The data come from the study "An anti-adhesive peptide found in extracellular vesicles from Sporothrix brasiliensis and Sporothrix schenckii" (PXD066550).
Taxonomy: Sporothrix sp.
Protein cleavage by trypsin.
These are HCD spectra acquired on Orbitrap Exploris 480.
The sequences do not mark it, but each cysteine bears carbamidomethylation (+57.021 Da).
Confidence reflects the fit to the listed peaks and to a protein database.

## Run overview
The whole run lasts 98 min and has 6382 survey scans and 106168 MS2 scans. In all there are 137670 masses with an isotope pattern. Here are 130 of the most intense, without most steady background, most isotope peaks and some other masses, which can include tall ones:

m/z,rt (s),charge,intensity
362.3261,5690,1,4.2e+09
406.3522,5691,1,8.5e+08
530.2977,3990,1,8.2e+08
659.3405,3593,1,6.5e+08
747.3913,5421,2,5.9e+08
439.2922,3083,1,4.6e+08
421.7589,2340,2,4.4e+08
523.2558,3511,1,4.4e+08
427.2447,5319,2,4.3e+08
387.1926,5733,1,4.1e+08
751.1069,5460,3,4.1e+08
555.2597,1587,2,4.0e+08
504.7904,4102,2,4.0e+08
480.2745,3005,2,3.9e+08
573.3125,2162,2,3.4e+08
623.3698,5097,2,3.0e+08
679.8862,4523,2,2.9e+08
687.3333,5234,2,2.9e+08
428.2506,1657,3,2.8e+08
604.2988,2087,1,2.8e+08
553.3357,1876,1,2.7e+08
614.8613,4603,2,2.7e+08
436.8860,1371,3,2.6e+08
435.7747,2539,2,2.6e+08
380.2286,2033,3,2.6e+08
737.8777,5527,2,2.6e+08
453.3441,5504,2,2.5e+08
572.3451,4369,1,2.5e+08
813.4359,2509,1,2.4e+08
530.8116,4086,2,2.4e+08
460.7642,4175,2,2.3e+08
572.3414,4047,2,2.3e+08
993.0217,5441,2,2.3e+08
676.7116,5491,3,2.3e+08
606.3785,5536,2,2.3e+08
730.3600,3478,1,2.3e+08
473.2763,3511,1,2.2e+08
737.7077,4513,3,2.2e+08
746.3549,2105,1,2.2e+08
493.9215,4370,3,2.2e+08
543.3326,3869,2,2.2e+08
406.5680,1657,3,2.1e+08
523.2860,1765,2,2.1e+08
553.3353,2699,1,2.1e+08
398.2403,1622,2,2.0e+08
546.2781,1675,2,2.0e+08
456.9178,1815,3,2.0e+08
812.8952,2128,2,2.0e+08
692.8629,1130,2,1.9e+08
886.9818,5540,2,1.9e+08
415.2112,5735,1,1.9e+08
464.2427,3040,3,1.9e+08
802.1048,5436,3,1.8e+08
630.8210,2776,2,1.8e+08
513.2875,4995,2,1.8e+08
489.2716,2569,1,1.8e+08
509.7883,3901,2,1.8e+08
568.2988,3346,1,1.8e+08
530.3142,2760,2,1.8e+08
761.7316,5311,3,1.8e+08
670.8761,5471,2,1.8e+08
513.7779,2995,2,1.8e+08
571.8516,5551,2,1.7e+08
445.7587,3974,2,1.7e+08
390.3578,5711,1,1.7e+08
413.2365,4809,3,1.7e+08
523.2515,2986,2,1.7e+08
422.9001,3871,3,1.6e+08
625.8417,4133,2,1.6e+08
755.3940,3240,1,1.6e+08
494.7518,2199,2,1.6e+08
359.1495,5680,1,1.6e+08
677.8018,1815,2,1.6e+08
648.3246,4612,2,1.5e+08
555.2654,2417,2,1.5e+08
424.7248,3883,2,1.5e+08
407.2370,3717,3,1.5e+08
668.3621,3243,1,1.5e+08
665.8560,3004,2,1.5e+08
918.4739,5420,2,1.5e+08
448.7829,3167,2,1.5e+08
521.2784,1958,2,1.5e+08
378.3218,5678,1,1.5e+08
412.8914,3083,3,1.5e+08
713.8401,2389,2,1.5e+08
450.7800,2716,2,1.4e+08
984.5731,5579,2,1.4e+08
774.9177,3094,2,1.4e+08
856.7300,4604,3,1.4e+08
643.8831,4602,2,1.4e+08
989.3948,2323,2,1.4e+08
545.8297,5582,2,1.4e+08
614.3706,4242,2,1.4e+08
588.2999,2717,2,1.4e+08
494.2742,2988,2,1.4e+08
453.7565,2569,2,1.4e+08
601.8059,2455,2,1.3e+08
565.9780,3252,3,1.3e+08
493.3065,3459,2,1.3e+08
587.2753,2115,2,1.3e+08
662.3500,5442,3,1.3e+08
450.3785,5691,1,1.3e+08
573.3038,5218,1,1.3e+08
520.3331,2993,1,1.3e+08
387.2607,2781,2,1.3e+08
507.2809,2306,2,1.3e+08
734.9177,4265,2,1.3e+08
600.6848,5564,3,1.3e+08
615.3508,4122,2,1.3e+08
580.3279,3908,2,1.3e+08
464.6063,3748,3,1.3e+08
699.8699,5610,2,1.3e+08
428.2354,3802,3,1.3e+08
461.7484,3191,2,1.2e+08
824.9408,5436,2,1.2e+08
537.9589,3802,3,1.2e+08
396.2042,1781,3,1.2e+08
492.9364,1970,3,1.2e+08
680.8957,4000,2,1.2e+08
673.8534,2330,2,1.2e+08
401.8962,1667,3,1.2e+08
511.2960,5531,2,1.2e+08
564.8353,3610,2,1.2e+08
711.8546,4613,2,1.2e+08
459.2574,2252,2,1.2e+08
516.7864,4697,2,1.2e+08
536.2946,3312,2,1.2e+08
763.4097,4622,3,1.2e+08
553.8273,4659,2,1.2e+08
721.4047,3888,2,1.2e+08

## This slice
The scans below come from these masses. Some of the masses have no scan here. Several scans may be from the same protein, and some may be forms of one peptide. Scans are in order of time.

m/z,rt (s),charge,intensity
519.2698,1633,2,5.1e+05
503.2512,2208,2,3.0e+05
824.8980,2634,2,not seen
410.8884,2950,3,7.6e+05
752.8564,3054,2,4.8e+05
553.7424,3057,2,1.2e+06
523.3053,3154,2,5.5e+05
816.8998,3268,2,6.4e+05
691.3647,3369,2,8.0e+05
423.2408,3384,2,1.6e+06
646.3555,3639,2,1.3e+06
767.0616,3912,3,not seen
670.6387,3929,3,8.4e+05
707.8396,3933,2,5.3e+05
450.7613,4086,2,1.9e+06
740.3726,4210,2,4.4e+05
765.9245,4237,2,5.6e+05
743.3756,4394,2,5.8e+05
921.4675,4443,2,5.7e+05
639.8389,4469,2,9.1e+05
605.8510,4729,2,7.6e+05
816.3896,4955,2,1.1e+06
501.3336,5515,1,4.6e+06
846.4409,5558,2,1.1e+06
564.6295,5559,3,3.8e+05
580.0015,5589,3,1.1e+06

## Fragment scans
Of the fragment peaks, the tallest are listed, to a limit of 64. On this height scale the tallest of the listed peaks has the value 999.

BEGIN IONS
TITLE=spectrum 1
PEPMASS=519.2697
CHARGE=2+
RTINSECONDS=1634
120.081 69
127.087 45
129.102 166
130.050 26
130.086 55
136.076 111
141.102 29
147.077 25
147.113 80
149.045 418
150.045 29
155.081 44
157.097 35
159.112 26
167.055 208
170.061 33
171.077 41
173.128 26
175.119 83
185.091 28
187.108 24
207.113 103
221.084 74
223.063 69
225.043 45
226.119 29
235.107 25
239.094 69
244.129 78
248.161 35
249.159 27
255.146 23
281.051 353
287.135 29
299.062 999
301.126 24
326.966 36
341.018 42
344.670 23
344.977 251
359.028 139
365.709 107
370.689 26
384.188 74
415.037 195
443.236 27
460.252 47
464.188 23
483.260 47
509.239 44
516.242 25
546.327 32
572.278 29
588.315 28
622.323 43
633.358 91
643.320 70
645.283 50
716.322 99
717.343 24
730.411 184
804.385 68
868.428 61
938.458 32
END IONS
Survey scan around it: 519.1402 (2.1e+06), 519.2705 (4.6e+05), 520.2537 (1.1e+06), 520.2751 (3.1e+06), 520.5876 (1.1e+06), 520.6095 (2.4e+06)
Candidate: VSTQLGSSMK - 90%
From: Carbamoyl-phosphate synthase (URA2, A0ABP0BRH1, Sporothrix eucalyptigena)
Fragment ions: 129.102 = y1-H2O, 130.086 = y1-NH3, 147.113 = y1, 159.112 = a2, 187.108 = b2, 509.239 = y5, 622.323 = y6, 938.458 = y9

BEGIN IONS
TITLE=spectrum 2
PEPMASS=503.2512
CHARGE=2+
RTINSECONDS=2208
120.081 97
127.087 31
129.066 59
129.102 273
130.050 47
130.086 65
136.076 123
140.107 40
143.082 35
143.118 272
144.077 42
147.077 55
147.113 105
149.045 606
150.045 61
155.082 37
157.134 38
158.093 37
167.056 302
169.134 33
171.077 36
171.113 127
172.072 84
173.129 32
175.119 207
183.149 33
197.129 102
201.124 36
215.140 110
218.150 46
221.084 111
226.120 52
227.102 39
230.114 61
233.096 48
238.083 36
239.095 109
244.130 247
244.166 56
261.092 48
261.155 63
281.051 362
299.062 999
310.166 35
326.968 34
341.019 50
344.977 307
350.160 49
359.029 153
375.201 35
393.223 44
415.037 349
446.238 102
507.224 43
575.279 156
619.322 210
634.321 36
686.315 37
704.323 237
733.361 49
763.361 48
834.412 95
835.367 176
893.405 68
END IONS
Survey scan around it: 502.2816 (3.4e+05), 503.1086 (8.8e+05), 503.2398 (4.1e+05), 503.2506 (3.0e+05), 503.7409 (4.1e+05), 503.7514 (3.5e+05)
Candidate: EIEMDAVAK - 90%
From: Carbamoyl-phosphate synthase (URA2, A0ABP0BRH1, Sporothrix eucalyptigena)
Fragment ions: 129.102 = y1-H2O, 130.086 = y1-NH3, 147.113 = y1, 201.124 = y2-NH3, 215.140 = a2, 218.150 = y2, 634.321 = y6, 763.361 = y7

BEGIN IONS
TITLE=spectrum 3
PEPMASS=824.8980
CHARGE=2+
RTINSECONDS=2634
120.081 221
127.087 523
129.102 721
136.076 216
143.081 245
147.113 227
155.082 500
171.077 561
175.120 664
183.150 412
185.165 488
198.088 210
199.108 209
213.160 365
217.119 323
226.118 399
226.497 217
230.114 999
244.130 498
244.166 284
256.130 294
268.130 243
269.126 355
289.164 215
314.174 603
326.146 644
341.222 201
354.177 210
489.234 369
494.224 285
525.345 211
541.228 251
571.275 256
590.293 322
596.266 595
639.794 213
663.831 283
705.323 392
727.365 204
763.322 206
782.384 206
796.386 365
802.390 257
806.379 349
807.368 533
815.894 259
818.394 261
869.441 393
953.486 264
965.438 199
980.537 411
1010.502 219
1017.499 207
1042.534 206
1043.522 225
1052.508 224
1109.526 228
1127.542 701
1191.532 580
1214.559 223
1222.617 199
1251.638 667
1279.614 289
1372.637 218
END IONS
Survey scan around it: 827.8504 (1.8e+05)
Candidate: VLGTSPEM(ox)IDTAENR - 99%
From: Carbamoyl-phosphate synthase (URA2, A0ABP0BRH1, Sporothrix eucalyptigena)
Fragment ions: 175.120 = y1, 185.165 = a2, 213.160 = b2, 289.164 = y2, 489.234 = y4, 590.293 = y5, 596.266 = y10++, 639.794 = y11++, 705.323 = y6, 815.894 = precursor-H2O++, 818.394 = y7, 965.438 = y8, 1127.542 = y10-CH4SO, 1191.532 = y10, 1372.637 = y13-CH4SO

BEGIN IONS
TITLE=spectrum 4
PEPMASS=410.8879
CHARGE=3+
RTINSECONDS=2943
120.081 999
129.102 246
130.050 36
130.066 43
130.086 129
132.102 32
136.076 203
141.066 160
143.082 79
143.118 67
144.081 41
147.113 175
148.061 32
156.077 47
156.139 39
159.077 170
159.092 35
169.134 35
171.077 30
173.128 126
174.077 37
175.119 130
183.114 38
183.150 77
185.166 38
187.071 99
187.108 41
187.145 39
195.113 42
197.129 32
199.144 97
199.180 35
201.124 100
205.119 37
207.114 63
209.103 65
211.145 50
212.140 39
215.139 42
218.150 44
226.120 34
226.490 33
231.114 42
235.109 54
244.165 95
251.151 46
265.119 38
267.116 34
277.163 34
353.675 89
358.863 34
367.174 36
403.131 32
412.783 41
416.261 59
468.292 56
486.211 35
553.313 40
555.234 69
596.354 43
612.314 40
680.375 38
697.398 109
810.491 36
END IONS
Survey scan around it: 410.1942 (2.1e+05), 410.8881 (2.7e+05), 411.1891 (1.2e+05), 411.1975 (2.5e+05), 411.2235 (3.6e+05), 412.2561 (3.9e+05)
Candidate: GEFSLTQHLAK - 99%
From: a variant or close relative of Carbamoyl-phosphate synthase (URA2, A0ABP0BRH1, Sporothrix eucalyptigena)
Fragment ions: 120.081 = imm F, 129.102 = y1-H2O, 130.086 = y1-NH3, 147.113 = y1, 159.077 = a2, 187.071 = b2, 201.124 = y2-NH3, 218.150 = y2, 367.174 = int. TQH, 468.292 = y4, 596.354 = y5, 680.375 = y6-NH3, 697.398 = y6, 810.491 = y7

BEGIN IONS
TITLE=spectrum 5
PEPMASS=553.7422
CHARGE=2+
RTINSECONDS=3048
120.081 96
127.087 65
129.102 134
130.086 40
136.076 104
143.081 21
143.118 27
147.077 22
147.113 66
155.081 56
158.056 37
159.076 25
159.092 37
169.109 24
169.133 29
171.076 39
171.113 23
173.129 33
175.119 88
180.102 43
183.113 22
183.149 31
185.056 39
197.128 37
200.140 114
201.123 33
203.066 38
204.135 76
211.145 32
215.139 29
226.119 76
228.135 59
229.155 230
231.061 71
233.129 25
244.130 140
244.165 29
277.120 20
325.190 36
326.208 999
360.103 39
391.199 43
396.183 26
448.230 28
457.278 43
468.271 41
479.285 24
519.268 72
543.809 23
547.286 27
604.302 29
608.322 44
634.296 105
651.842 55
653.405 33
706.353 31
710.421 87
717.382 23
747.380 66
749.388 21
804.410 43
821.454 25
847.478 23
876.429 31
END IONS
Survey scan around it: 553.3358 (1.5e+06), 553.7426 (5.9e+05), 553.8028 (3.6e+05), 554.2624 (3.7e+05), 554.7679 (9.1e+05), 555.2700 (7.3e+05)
Candidate: DDELDASWR - 90%
From: Glucose-6-phosphate 1-dehydrogenase (ZWF1, A0ABP0BE11, Sporothrix eucalyptigena)
Fragment ions: 159.092 = imm W, 175.119 = y1, 203.066 = a2, 231.061 = b2, 360.103 = b3, 448.230 = y3, 519.268 = y4, 634.296 = y5, 747.380 = y6, 876.429 = y7

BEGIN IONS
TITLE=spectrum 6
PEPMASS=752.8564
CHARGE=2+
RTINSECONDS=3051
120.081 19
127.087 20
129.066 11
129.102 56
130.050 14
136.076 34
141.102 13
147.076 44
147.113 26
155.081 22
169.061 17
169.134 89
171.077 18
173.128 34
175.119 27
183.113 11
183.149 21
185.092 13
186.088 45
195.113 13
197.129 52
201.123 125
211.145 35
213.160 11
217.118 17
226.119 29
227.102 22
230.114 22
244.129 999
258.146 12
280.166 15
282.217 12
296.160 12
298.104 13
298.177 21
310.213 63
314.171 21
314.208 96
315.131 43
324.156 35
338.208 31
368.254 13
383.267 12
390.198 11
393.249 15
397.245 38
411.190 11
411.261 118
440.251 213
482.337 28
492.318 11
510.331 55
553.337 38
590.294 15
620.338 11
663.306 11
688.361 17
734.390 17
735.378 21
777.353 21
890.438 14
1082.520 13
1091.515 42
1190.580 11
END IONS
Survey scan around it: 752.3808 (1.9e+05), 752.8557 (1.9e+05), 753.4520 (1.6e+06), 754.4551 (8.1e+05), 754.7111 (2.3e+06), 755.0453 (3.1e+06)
Candidate: ANEVSNLNSWDQK - 90%
From: Alpha-taxilin (SEUCBS140593_006914, A0ABP0C9Z0, Sporothrix eucalyptigena)
Fragment ions: 129.102 = y1-H2O, 147.113 = y1, 169.061 = b2-NH3, 186.088 = b2, 258.146 = y2-NH3, 298.104 = b3-NH3, 315.131 = b3, 390.198 = y3, 663.306 = y5, 777.353 = y6, 890.438 = y7, 1091.515 = y9, 1190.580 = y10

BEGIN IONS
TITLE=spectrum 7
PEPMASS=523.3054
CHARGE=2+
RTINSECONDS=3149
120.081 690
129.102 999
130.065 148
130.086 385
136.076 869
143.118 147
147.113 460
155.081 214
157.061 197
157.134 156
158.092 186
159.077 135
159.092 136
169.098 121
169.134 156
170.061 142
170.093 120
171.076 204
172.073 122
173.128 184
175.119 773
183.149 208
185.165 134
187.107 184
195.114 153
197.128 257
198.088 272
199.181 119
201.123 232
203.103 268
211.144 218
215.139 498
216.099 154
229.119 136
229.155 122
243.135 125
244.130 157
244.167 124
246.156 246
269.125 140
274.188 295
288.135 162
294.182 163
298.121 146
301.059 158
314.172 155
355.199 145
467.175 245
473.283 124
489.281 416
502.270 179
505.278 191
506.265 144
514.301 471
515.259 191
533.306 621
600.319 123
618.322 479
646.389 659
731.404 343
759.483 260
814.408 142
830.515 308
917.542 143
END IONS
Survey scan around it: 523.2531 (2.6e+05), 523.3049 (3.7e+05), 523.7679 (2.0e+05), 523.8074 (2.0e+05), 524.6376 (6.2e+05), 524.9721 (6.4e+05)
Candidate: QSALLSSALR - 99%
From: Carbamoyl-phosphate synthase (URA2, A0ABP0BRH1, Sporothrix eucalyptigena)
Fragment ions: 158.092 = y1-NH3, 175.119 = y1, 198.088 = b2-H2O, 216.099 = b2, 269.125 = b3-H2O, 514.301 = precursor-H2O++, 533.306 = y5, 646.389 = y6, 759.483 = y7, 830.515 = y8, 917.542 = y9

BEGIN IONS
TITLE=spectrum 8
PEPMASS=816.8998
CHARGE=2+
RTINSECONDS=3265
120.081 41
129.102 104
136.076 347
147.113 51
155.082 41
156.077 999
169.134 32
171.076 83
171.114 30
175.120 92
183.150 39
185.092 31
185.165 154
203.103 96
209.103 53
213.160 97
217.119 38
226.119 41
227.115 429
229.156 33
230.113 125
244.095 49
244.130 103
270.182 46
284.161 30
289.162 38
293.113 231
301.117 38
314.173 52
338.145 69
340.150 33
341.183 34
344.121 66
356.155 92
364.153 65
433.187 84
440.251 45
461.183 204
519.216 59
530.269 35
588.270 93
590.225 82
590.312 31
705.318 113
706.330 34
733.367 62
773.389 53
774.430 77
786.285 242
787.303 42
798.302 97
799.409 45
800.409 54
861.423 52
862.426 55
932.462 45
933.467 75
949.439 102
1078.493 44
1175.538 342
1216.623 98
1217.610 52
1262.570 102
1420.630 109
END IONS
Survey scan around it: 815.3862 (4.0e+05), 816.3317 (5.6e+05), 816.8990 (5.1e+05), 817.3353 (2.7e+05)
Compared with scan 3, the neutral mass is about 16.00 Da lighter. Recurring here: scan 3's b2, y1, y2 and y6. Moved by the same mass, divided by the ion's charge: scan 3's y8 to 949.439, y10 to 1175.538, y10++ to 588.270.
Candidate: VLGTSPEMIDTAENR - 99%
From: Carbamoyl-phosphate synthase (URA2, A0ABP0BRH1, Sporothrix eucalyptigena)
Fragment ions: 175.120 = y1, 185.165 = a2, 213.160 = b2, 270.182 = b3, 289.162 = y2, 440.251 = b5-H2O, 588.270 = y10++, 705.318 = y6, 949.439 = y8, 1078.493 = y9, 1175.538 = y10, 1262.570 = y11, 1420.630 = y13

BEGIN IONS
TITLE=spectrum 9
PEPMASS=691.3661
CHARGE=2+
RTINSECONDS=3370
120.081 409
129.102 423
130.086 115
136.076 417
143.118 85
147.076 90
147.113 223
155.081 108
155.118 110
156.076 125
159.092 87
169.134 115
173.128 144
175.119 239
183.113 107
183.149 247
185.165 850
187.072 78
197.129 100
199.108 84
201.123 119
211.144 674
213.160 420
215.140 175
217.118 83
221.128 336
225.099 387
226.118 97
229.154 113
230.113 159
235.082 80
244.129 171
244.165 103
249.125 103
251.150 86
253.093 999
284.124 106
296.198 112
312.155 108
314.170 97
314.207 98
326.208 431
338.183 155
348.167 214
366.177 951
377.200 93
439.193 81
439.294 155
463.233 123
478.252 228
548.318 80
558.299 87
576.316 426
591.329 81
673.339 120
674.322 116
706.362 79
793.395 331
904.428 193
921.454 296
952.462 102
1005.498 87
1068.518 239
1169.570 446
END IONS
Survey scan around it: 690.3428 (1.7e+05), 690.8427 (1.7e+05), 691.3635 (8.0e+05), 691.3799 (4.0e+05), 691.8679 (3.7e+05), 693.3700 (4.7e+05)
Candidate: VITFQSDITTEK - 99%
From: AdoMet-dependent rRNA methyltransferase spb1 (SPB1, A0ABP0BVH8, Sporothrix eucalyptigena)
Fragment ions: 120.081 = imm F, 129.102 = y1-H2O, 130.086 = y1-NH3, 147.113 = y1, 185.165 = a2, 213.160 = b2, 296.198 = b3-H2O, 314.207 = b3, 377.200 = y3, 478.252 = y4, 591.329 = y5, 706.362 = y6, 793.395 = y7, 904.428 = y8-NH3, 921.454 = y8, 1068.518 = y9, 1169.570 = y10

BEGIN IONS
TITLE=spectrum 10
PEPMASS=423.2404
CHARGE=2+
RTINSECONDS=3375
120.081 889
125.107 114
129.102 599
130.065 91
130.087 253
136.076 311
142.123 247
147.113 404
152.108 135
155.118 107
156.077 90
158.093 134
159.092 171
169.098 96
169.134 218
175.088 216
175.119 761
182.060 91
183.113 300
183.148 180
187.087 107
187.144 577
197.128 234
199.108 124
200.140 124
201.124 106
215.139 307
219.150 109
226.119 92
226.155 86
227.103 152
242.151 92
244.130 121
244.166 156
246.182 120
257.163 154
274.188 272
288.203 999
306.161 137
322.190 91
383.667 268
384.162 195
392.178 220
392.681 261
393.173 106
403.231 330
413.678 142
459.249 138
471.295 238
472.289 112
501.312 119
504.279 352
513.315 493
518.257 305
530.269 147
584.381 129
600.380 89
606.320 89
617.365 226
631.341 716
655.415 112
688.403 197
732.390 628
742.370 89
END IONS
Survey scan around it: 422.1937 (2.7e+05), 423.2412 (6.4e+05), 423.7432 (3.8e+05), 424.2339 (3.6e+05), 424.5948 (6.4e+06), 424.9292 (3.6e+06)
Candidate: LTLDDIR - 45%; else LTIDDIR - 45%; else ITLDDIR - 10%
The I/L forms fit the peaks equally well.
From: Carbamoyl-phosphate synthase (URA2, A0ABP0BRH1, Sporothrix eucalyptigena)
Fragment ions (best match): 158.093 = y1-NH3, 175.119 = y1, 187.144 = a2, 197.128 = b2-H2O, 215.139 = b2, 288.203 = y2, 403.231 = y3, 518.257 = y4, 631.341 = y5, 732.390 = y6

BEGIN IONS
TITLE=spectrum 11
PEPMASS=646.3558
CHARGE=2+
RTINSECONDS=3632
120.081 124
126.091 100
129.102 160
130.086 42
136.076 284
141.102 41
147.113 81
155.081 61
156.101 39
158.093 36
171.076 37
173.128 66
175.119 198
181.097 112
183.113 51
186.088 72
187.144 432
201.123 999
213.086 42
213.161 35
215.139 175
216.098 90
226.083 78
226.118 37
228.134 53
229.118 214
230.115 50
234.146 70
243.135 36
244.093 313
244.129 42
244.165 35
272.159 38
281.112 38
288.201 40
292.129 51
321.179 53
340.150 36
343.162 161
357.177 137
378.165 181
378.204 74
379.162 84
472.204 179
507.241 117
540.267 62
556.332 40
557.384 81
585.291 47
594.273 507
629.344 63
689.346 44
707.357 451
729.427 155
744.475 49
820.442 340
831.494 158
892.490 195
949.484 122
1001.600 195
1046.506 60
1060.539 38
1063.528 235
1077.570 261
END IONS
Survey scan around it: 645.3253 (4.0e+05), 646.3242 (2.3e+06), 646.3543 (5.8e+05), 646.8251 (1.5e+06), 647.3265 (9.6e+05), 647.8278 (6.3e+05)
Candidate: TLGQYGDAVVLR - 99%
From: Carbamoyl-phosphate synthase (URA2, A0ABP0BRH1, Sporothrix eucalyptigena)
Fragment ions: 136.076 = imm Y, 158.093 = y1-NH3, 175.119 = y1, 187.144 = a2, 215.139 = b2, 244.093 = int. GDA, 244.165 = a3, 272.159 = b3, 288.201 = y2, 343.162 = int. GDAV, 729.427 = y7, 892.490 = y8, 1060.539 = y10-NH3, 1077.570 = y10

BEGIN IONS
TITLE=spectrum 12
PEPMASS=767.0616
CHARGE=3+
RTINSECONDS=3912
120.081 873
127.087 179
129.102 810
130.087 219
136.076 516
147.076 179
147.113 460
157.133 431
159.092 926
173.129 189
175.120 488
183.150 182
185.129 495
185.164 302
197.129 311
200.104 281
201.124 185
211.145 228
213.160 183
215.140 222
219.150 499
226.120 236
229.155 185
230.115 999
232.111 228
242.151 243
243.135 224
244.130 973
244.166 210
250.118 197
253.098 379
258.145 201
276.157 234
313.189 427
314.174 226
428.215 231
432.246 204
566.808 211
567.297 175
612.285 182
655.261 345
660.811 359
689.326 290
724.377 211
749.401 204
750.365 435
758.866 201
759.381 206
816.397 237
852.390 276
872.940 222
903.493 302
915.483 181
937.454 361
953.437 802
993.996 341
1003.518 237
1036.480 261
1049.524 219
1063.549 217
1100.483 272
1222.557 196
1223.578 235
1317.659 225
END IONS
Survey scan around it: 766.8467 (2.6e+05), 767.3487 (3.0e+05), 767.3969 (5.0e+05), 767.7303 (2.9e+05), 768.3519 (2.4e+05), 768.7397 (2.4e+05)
Candidate: IAQLELDQAGEKDQELEIEK - 90%
From: Alpha-taxilin (SEUCBS140593_006914, A0ABP0C9Z0, Sporothrix eucalyptigena)
Fragment ions: 129.102 = y1-H2O, 130.087 = y1-NH3, 147.113 = y1, 157.133 = a2, 185.129 = b2, 258.145 = y2-H2O, 276.157 = y2, 313.189 = b3, 428.215 = int. LDQA, 750.365 = y13-NH3++, 816.397 = y14++, 872.940 = y15++, 937.454 = y16++, 993.996 = y17++, 1003.518 = b18-H2O++, 1049.524 = y18-NH3++, 1317.659 = y11

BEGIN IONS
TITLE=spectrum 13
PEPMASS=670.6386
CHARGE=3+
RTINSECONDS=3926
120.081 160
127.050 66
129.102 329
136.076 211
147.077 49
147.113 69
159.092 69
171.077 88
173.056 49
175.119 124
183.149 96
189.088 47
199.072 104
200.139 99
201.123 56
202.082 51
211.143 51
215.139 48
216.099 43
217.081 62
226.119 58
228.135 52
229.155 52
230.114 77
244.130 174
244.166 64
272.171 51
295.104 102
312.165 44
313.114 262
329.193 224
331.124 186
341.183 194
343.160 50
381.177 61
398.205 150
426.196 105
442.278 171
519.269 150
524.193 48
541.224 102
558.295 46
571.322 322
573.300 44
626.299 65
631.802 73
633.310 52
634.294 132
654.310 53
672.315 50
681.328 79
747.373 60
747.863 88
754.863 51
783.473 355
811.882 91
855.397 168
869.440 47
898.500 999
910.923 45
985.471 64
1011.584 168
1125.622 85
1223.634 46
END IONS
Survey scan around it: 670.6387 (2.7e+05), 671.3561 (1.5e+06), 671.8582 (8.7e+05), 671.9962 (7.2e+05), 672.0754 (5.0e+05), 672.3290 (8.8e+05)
Relative to scan 5, the neutral mass is about 903.42 Da heavier. Shared peaks include that scan's y1, y4, y5 and y6.
Candidate: GDQSNFVRDDELDASWR - 99%
From: Glucose-6-phosphate 1-dehydrogenase (ZWF1, A0ABP0BE11, Sporothrix eucalyptigena)
Fragment ions: 120.081 = imm F, 159.092 = imm W, 173.056 = b2, 175.119 = y1, 519.269 = y4, 634.294 = y5, 672.315 = y11-H2O++, 681.328 = y11++, 747.373 = y6, 754.863 = y12++, 811.882 = y13++, 855.397 = y14++

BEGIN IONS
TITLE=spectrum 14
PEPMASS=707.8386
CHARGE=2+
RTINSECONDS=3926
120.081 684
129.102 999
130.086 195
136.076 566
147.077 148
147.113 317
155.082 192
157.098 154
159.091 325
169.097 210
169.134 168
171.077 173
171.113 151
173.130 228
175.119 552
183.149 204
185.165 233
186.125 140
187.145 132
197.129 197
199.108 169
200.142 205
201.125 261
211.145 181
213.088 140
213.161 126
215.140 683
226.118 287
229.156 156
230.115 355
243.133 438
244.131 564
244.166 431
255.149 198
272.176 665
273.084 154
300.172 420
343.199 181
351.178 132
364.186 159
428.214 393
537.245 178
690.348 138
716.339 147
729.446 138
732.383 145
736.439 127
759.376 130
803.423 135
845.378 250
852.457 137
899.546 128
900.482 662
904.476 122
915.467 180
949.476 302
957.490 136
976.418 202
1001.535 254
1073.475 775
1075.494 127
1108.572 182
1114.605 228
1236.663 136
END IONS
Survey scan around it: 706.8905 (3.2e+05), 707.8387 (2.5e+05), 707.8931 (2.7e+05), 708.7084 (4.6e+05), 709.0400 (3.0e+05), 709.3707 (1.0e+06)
Candidate: EIVPMEYAYGSR - 99%
From: Glucose-6-phosphate 1-dehydrogenase (ZWF1, A0ABP0BE11, Sporothrix eucalyptigena)
Fragment ions: 136.076 = imm Y, 175.119 = y1, 215.140 = a2, 243.133 = b2, 537.245 = y9++, 716.339 = y6, 845.378 = y7, 976.418 = y8, 1073.475 = y9

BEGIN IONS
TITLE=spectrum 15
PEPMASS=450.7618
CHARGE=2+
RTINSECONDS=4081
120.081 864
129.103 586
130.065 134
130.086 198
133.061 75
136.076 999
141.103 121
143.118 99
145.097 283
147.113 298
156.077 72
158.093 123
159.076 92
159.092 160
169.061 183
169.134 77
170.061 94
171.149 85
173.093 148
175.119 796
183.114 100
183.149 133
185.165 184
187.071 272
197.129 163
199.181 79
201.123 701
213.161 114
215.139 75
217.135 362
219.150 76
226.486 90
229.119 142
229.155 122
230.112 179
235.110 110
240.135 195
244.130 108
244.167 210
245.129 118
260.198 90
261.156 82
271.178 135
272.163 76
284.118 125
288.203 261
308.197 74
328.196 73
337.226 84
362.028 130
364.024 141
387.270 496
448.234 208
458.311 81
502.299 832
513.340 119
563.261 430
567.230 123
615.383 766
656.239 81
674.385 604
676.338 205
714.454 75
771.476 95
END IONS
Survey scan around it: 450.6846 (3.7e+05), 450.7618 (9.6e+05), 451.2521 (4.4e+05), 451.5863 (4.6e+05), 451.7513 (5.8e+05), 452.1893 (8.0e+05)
Candidate: EGVLDVLR - 99%
From: Carbamoyl-phosphate synthase (URA2, A0ABP0BRH1, Sporothrix eucalyptigena)
Fragment ions: 158.093 = y1-NH3, 159.076 = a2, 169.061 = b2-H2O, 175.119 = y1, 187.071 = b2, 271.178 = y2-NH3, 288.203 = y2, 308.197 = y5++, 387.270 = y3, 502.299 = y4, 615.383 = y5, 714.454 = y6, 771.476 = y7

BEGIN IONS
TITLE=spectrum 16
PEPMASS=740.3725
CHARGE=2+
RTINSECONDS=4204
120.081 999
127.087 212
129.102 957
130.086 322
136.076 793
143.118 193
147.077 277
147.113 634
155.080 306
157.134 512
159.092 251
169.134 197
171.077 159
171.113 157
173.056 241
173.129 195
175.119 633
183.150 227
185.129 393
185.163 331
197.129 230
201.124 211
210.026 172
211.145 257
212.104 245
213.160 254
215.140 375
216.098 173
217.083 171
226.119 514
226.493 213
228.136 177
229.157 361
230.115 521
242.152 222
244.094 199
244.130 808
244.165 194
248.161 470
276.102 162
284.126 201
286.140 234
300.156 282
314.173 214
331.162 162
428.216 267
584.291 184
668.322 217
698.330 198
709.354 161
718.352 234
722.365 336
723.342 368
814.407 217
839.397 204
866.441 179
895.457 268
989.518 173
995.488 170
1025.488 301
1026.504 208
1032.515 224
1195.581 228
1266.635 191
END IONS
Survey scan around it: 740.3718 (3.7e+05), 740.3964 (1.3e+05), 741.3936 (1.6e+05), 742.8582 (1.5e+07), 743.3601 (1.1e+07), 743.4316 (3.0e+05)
Candidate: AIDFHNLGFSETK via the M+1 peak - 99%
From: Carbamoyl-phosphate synthase (URA2, A0ABP0BRH1, Sporothrix eucalyptigena)
Fragment ions: 120.081 = imm F, 129.102 = y1-H2O, 130.086 = y1-NH3, 147.113 = y1, 157.134 = a2, 185.129 = b2, 248.161 = y2, 300.156 = b3, 584.291 = b5, 668.322 = y6, 698.330 = b6, 895.457 = y8, 1032.515 = y9

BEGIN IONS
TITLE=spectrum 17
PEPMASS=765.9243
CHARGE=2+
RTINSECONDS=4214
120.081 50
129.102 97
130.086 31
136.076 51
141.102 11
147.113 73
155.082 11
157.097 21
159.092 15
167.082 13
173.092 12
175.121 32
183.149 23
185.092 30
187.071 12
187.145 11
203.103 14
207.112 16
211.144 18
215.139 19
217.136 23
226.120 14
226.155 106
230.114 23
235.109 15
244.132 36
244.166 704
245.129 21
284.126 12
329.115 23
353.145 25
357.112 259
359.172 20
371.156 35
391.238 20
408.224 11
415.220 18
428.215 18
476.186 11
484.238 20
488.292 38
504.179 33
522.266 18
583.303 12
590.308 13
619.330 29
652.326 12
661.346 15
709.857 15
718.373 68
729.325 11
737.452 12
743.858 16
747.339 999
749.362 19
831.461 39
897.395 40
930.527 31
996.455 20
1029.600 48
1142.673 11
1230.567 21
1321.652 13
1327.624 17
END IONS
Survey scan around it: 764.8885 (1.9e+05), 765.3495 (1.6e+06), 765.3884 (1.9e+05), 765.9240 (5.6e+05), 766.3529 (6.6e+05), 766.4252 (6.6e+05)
Candidate: ADTTIVVLGASGDLAK - 90%
From: Glucose-6-phosphate 1-dehydrogenase (ZWF1, A0ABP0BE11, Sporothrix eucalyptigena)
Fragment ions: 129.102 = y1-H2O, 130.086 = y1-NH3, 147.113 = y1, 187.071 = b2, 371.156 = b4-H2O, 484.238 = b5-H2O, 583.303 = b6-H2O, 590.308 = y6, 661.346 = y7, 718.373 = y8, 831.461 = y9, 930.527 = y10, 1029.600 = y11, 1142.673 = y12

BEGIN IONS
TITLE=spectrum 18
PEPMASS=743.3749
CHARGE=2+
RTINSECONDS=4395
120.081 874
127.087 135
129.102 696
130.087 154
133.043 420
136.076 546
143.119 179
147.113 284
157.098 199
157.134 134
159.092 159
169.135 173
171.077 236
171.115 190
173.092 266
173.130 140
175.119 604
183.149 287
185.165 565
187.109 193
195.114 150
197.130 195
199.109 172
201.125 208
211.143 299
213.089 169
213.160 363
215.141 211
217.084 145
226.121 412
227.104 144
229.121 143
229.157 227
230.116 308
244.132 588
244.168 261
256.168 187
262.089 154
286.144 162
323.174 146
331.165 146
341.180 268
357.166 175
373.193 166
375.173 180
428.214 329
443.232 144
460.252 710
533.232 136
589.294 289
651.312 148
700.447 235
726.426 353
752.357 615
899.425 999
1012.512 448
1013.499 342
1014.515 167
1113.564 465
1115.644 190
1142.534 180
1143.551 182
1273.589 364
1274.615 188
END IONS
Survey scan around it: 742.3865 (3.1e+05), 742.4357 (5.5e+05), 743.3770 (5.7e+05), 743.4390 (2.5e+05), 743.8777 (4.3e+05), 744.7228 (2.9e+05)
Candidate: VLCTLFYEPSTR - 99%
From: Carbamoyl-phosphate synthase (URA2, A0ABP0BRH1, Sporothrix eucalyptigena)
Fragment ions: 120.081 = imm F, 133.043 = imm C(cam), 136.076 = imm Y, 175.119 = y1, 185.165 = a2, 213.160 = b2, 373.193 = b3, 375.173 = int. LCT, 460.252 = y4, 589.294 = y5, 752.357 = y6, 899.425 = y7, 1012.512 = y8, 1113.564 = y9, 1273.589 = y10

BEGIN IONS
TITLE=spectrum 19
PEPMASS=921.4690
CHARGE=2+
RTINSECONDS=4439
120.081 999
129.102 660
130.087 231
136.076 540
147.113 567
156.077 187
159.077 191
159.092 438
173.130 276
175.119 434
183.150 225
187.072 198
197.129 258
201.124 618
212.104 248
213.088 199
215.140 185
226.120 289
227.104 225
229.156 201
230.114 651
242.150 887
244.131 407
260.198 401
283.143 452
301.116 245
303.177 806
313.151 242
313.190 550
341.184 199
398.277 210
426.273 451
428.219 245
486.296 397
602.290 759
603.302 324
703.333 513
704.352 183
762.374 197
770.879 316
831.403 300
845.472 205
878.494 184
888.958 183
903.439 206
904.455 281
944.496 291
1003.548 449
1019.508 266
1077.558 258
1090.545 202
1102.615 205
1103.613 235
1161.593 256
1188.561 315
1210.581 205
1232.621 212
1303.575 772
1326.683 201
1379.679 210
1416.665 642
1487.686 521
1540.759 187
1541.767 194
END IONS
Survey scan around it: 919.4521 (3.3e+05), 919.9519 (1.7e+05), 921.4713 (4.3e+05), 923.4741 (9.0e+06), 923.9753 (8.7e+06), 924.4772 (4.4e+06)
Candidate: GALIAIDDELQTPSDQR - 99%
From: Carbamoyl-phosphate synthase (URA2, A0ABP0BRH1, Sporothrix eucalyptigena)
Fragment ions: 175.119 = y1, 242.150 = b3, 303.177 = y2, 398.277 = a5, 426.273 = b5, 602.290 = y5, 703.333 = y6, 831.403 = y7, 944.496 = y8, 1188.561 = y10, 1303.575 = y11, 1416.665 = y12, 1487.686 = y13

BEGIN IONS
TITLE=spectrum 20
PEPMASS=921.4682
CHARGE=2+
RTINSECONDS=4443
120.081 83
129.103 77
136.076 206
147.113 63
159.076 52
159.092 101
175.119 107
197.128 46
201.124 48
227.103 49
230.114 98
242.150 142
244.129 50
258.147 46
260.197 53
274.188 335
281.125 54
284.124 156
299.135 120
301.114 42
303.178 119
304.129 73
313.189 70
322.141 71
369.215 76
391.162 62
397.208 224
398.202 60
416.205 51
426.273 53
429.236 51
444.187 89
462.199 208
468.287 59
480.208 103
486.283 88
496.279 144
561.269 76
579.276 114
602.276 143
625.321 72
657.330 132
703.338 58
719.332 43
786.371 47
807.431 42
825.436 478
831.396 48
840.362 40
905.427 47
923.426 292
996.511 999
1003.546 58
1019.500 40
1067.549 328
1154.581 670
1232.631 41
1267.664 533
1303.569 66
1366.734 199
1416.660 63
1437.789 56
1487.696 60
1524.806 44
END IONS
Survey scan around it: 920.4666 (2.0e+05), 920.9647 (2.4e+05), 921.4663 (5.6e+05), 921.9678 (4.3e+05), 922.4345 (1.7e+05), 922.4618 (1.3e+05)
The same precursor as scan 19 and at about the same time. Shared peaks include scan 19's b5, y1, y2, y6, y7, y11, y12 and y13.
Candidate: GALIAIDDELQTPSDQR - 90%
From: Carbamoyl-phosphate synthase (URA2, A0ABP0BRH1, Sporothrix eucalyptigena)
Fragment ions: 175.119 = y1, 242.150 = b3, 303.178 = y2, 426.273 = b5, 703.338 = y6, 831.396 = y7, 1303.569 = y11, 1416.660 = y12, 1487.696 = y13

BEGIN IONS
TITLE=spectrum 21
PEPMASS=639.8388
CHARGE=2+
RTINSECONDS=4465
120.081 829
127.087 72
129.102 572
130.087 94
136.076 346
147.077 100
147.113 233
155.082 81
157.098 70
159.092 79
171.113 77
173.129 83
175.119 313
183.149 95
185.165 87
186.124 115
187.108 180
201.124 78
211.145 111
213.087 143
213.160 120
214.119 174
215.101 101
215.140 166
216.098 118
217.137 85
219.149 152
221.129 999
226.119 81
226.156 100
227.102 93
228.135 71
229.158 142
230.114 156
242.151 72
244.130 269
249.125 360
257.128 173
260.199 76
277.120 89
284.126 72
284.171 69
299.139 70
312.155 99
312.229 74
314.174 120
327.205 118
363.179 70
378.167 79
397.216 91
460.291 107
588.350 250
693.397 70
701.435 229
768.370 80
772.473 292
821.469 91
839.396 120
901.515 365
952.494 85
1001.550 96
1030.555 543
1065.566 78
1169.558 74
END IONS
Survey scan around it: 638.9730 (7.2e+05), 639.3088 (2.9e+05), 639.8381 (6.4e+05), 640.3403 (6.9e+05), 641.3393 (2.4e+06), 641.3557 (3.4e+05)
Candidate: TFEEAIQTAIR - 99%
From: Carbamoyl-phosphate synthase (URA2, A0ABP0BRH1, Sporothrix eucalyptigena)
Fragment ions: 120.081 = imm F, 175.119 = y1, 221.129 = a2, 230.114 = int. QT, 242.151 = int. IQ, 249.125 = b2, 277.120 = int. FE, 314.174 = int. EAI, 378.167 = b3, 460.291 = y4, 588.350 = y5, 701.435 = y6, 772.473 = y7, 901.515 = y8, 1030.555 = y9

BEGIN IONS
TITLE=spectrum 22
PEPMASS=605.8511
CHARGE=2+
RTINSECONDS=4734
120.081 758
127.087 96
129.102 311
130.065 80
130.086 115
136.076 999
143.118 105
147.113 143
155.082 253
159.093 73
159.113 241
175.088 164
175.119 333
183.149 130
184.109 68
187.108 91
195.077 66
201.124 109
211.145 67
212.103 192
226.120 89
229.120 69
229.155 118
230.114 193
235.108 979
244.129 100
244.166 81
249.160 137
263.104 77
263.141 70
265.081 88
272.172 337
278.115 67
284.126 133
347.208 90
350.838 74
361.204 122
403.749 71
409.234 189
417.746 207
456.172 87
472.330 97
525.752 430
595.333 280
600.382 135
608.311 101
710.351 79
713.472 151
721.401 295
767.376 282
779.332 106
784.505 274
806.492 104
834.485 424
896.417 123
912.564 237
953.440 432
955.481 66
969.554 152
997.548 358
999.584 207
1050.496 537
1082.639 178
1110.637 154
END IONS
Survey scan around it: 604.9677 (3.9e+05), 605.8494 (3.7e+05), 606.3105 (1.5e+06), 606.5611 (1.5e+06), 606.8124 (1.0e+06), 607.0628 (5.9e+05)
Candidate: NPSQALQAILR - 90%
From: Transcription factor TFIIF complex subunit Tfg3 (tfg3, A0ABP0B1T3, Sporothrix eucalyptigena)
Fragment ions: 175.119 = y1, 184.109 = a2, 195.077 = b2-NH3, 212.103 = b2, 472.330 = y4, 600.382 = y5, 713.472 = y6, 784.505 = y7, 912.564 = y8, 999.584 = y9

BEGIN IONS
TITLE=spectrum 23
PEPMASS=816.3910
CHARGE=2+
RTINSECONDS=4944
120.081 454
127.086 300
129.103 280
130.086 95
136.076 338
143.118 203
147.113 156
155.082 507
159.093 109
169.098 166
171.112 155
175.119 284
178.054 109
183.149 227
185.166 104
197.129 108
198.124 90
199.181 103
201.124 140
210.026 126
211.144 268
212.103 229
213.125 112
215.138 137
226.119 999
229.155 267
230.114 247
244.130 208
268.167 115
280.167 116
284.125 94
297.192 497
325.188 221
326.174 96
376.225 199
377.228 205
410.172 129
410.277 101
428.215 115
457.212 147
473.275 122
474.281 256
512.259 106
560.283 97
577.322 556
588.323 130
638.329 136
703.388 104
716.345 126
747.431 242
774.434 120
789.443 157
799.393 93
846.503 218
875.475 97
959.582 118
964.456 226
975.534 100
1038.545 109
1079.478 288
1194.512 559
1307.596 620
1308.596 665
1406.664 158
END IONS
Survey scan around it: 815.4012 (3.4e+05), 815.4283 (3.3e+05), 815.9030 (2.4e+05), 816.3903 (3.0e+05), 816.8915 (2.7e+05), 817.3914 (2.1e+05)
Candidate: GPAVLDDFTASYGYR - 99%
From: Glucose-6-phosphate 1-dehydrogenase (ZWF1, A0ABP0BE11, Sporothrix eucalyptigena)
Fragment ions: 120.081 = imm F, 127.086 = a2, 136.076 = imm Y, 155.082 = b2, 175.119 = y1, 198.124 = a3, 226.119 = b3, 268.167 = int. PAV, 297.192 = a4, 325.188 = b4, 716.345 = y6, 964.456 = y8, 1079.478 = y9, 1194.512 = y10, 1307.596 = y11, 1308.596 = y11 iso1, 1406.664 = y12

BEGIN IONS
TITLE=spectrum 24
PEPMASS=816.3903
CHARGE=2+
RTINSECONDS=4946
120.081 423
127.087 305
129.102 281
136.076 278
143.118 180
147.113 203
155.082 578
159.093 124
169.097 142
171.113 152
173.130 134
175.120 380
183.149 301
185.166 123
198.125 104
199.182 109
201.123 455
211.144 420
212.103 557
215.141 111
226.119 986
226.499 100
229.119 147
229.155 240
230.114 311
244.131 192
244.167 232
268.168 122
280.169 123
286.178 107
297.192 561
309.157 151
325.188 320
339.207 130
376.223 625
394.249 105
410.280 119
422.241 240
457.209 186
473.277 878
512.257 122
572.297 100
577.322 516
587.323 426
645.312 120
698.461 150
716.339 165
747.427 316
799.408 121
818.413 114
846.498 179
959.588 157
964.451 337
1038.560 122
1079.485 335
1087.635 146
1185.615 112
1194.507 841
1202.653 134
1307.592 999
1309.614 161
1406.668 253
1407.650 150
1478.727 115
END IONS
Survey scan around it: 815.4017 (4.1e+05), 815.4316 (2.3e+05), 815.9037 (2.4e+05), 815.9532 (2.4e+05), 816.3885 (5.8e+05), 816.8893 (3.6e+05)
Same precursor as scan 23 and at about the same time. Shared peaks include that scan's b4, y1, y6, y8, y9, y10, y11 and y12.
Candidate: GPAVLDDFTASYGYR - 99%
From: Glucose-6-phosphate 1-dehydrogenase (ZWF1, A0ABP0BE11, Sporothrix eucalyptigena)
Fragment ions: 120.081 = imm F, 127.087 = a2, 136.076 = imm Y, 155.082 = b2, 175.120 = y1, 198.125 = a3, 226.119 = b3, 268.168 = int. PAV, 297.192 = a4, 325.188 = b4, 716.339 = y6, 964.451 = y8, 1079.485 = y9, 1194.507 = y10, 1307.592 = y11, 1406.668 = y12

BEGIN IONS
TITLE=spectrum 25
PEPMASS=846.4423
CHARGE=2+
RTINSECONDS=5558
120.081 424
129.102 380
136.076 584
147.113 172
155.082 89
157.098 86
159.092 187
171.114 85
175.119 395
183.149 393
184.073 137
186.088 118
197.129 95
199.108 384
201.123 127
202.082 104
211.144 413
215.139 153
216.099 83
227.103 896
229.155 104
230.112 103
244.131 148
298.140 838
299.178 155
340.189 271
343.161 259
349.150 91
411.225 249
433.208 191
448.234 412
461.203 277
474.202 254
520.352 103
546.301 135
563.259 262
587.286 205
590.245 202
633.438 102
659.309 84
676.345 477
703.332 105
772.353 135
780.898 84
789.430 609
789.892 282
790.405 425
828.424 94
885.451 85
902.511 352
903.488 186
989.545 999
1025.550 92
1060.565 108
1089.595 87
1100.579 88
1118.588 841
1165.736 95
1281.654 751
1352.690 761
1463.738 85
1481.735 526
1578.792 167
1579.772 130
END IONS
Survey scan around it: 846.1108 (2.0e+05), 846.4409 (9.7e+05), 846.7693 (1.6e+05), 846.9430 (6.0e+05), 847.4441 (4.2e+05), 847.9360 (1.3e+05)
Candidate: IPEAYESLILDCLR - 99%
From: Glucose-6-phosphate 1-dehydrogenase (ZWF1, A0ABP0BE11, Sporothrix eucalyptigena)
Fragment ions: 136.076 = imm Y, 175.119 = y1, 183.149 = a2, 199.108 = int. PE-CO, 201.123 = int. SL, 211.144 = b2, 227.103 = int. PE, 298.140 = int. PEA, 340.189 = b3, 411.225 = b4, 448.234 = y3, 461.203 = int. PEAY, 563.259 = y4, 590.245 = int. PEAYE, 676.345 = y5, 703.332 = b6, 772.353 = b7-H2O, 780.898 = y13-H2O++, 789.430 = y6, 789.892 = y13++, 902.511 = y7, 989.545 = y8, 1100.579 = y9-H2O, 1118.588 = y9, 1281.654 = y10, 1352.690 = y11, 1481.735 = y12, 1578.792 = y13

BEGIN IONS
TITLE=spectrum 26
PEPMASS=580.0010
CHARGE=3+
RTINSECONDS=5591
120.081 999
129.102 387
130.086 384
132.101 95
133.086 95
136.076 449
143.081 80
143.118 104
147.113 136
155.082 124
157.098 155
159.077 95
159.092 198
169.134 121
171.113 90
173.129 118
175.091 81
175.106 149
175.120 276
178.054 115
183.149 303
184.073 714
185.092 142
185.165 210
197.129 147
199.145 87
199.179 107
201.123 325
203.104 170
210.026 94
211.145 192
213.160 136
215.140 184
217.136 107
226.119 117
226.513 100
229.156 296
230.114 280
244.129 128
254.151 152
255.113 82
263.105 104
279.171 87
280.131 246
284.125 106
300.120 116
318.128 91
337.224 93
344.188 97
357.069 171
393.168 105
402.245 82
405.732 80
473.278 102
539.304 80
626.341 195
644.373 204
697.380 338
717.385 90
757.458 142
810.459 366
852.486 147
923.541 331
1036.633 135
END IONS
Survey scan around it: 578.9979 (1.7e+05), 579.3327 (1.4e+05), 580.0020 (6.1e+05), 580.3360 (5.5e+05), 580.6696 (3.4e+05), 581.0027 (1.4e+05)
Candidate: TTDLASLLLLASLHNR - 98%
From: Carbamoyl-phosphate synthase (URA2, A0ABP0BRH1, Sporothrix eucalyptigena)
Fragment ions: 175.106 = a2, 175.120 = y1, 185.092 = b2-H2O, 203.104 = b2, 300.120 = b3-H2O, 318.128 = b3, 405.732 = y7++, 539.304 = y4, 626.341 = y5, 697.380 = y6, 810.459 = y7, 923.541 = y8, 1036.633 = y9

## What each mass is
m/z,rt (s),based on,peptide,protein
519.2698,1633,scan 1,VSTQLGSSMK,URA2
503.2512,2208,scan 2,EIEMDAVAK,URA2
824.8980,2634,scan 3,VLGTSPEM(ox)IDTAENR,URA2
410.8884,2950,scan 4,GEFSLTQHLAK,a variant or close relative of URA2
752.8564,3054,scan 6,ANEVSNLNSWDQK,Alpha-taxilin (A0ABP0C9Z0)
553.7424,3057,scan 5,DDELDASWR,ZWF1
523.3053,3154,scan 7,QSALLSSALR,URA2
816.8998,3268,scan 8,VLGTSPEMIDTAENR,URA2
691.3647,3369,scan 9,VITFQSDITTEK,SPB1
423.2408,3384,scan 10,LTLDDIR (I or L uncertain),URA2
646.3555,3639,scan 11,TLGQYGDAVVLR,URA2
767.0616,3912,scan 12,IAQLELDQAGEKDQELEIEK,Alpha-taxilin (A0ABP0C9Z0)
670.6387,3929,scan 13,GDQSNFVRDDELDASWR,ZWF1
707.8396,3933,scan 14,EIVPMEYAYGSR,ZWF1
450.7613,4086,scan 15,EGVLDVLR,URA2
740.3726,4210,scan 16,AIDFHNLGFSETK via the M+1 peak,URA2
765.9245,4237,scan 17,ADTTIVVLGASGDLAK,ZWF1
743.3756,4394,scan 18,VLCTLFYEPSTR,URA2
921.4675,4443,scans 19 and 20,GALIAIDDELQTPSDQR,URA2
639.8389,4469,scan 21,TFEEAIQTAIR,URA2
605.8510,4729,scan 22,NPSQALQAILR,tfg3
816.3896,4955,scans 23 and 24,GPAVLDDFTASYGYR,ZWF1
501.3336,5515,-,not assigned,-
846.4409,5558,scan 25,IPEAYESLILDCLR,ZWF1
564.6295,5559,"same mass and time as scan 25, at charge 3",IPEAYESLILDCLR,ZWF1
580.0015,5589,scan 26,TTDLASLLLLASLHNR,URA2

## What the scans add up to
- Scans 1, 2, 3, 4, 7, 8, 10, 11, 15, 16, 18, 19, 20, 21 and 26: 13 peptides of Carbamoyl-phosphate synthase (URA2, A0ABP0BRH1, Sporothrix eucalyptigena) or of its close relatives.
- Scans 5, 13, 14, 17, 23, 24 and 25: 6 peptides of Glucose-6-phosphate 1-dehydrogenase (ZWF1, A0ABP0BE11, Sporothrix eucalyptigena). These scans cover residues 14-29, 415-445 and 459-485 of its 507 residues.
- Scans 6 and 12: 2 peptides of Alpha-taxilin (SEUCBS140593_006914, A0ABP0C9Z0, Sporothrix eucalyptigena). These scans cover residues 66-85 and 182-194 of its 310 residues.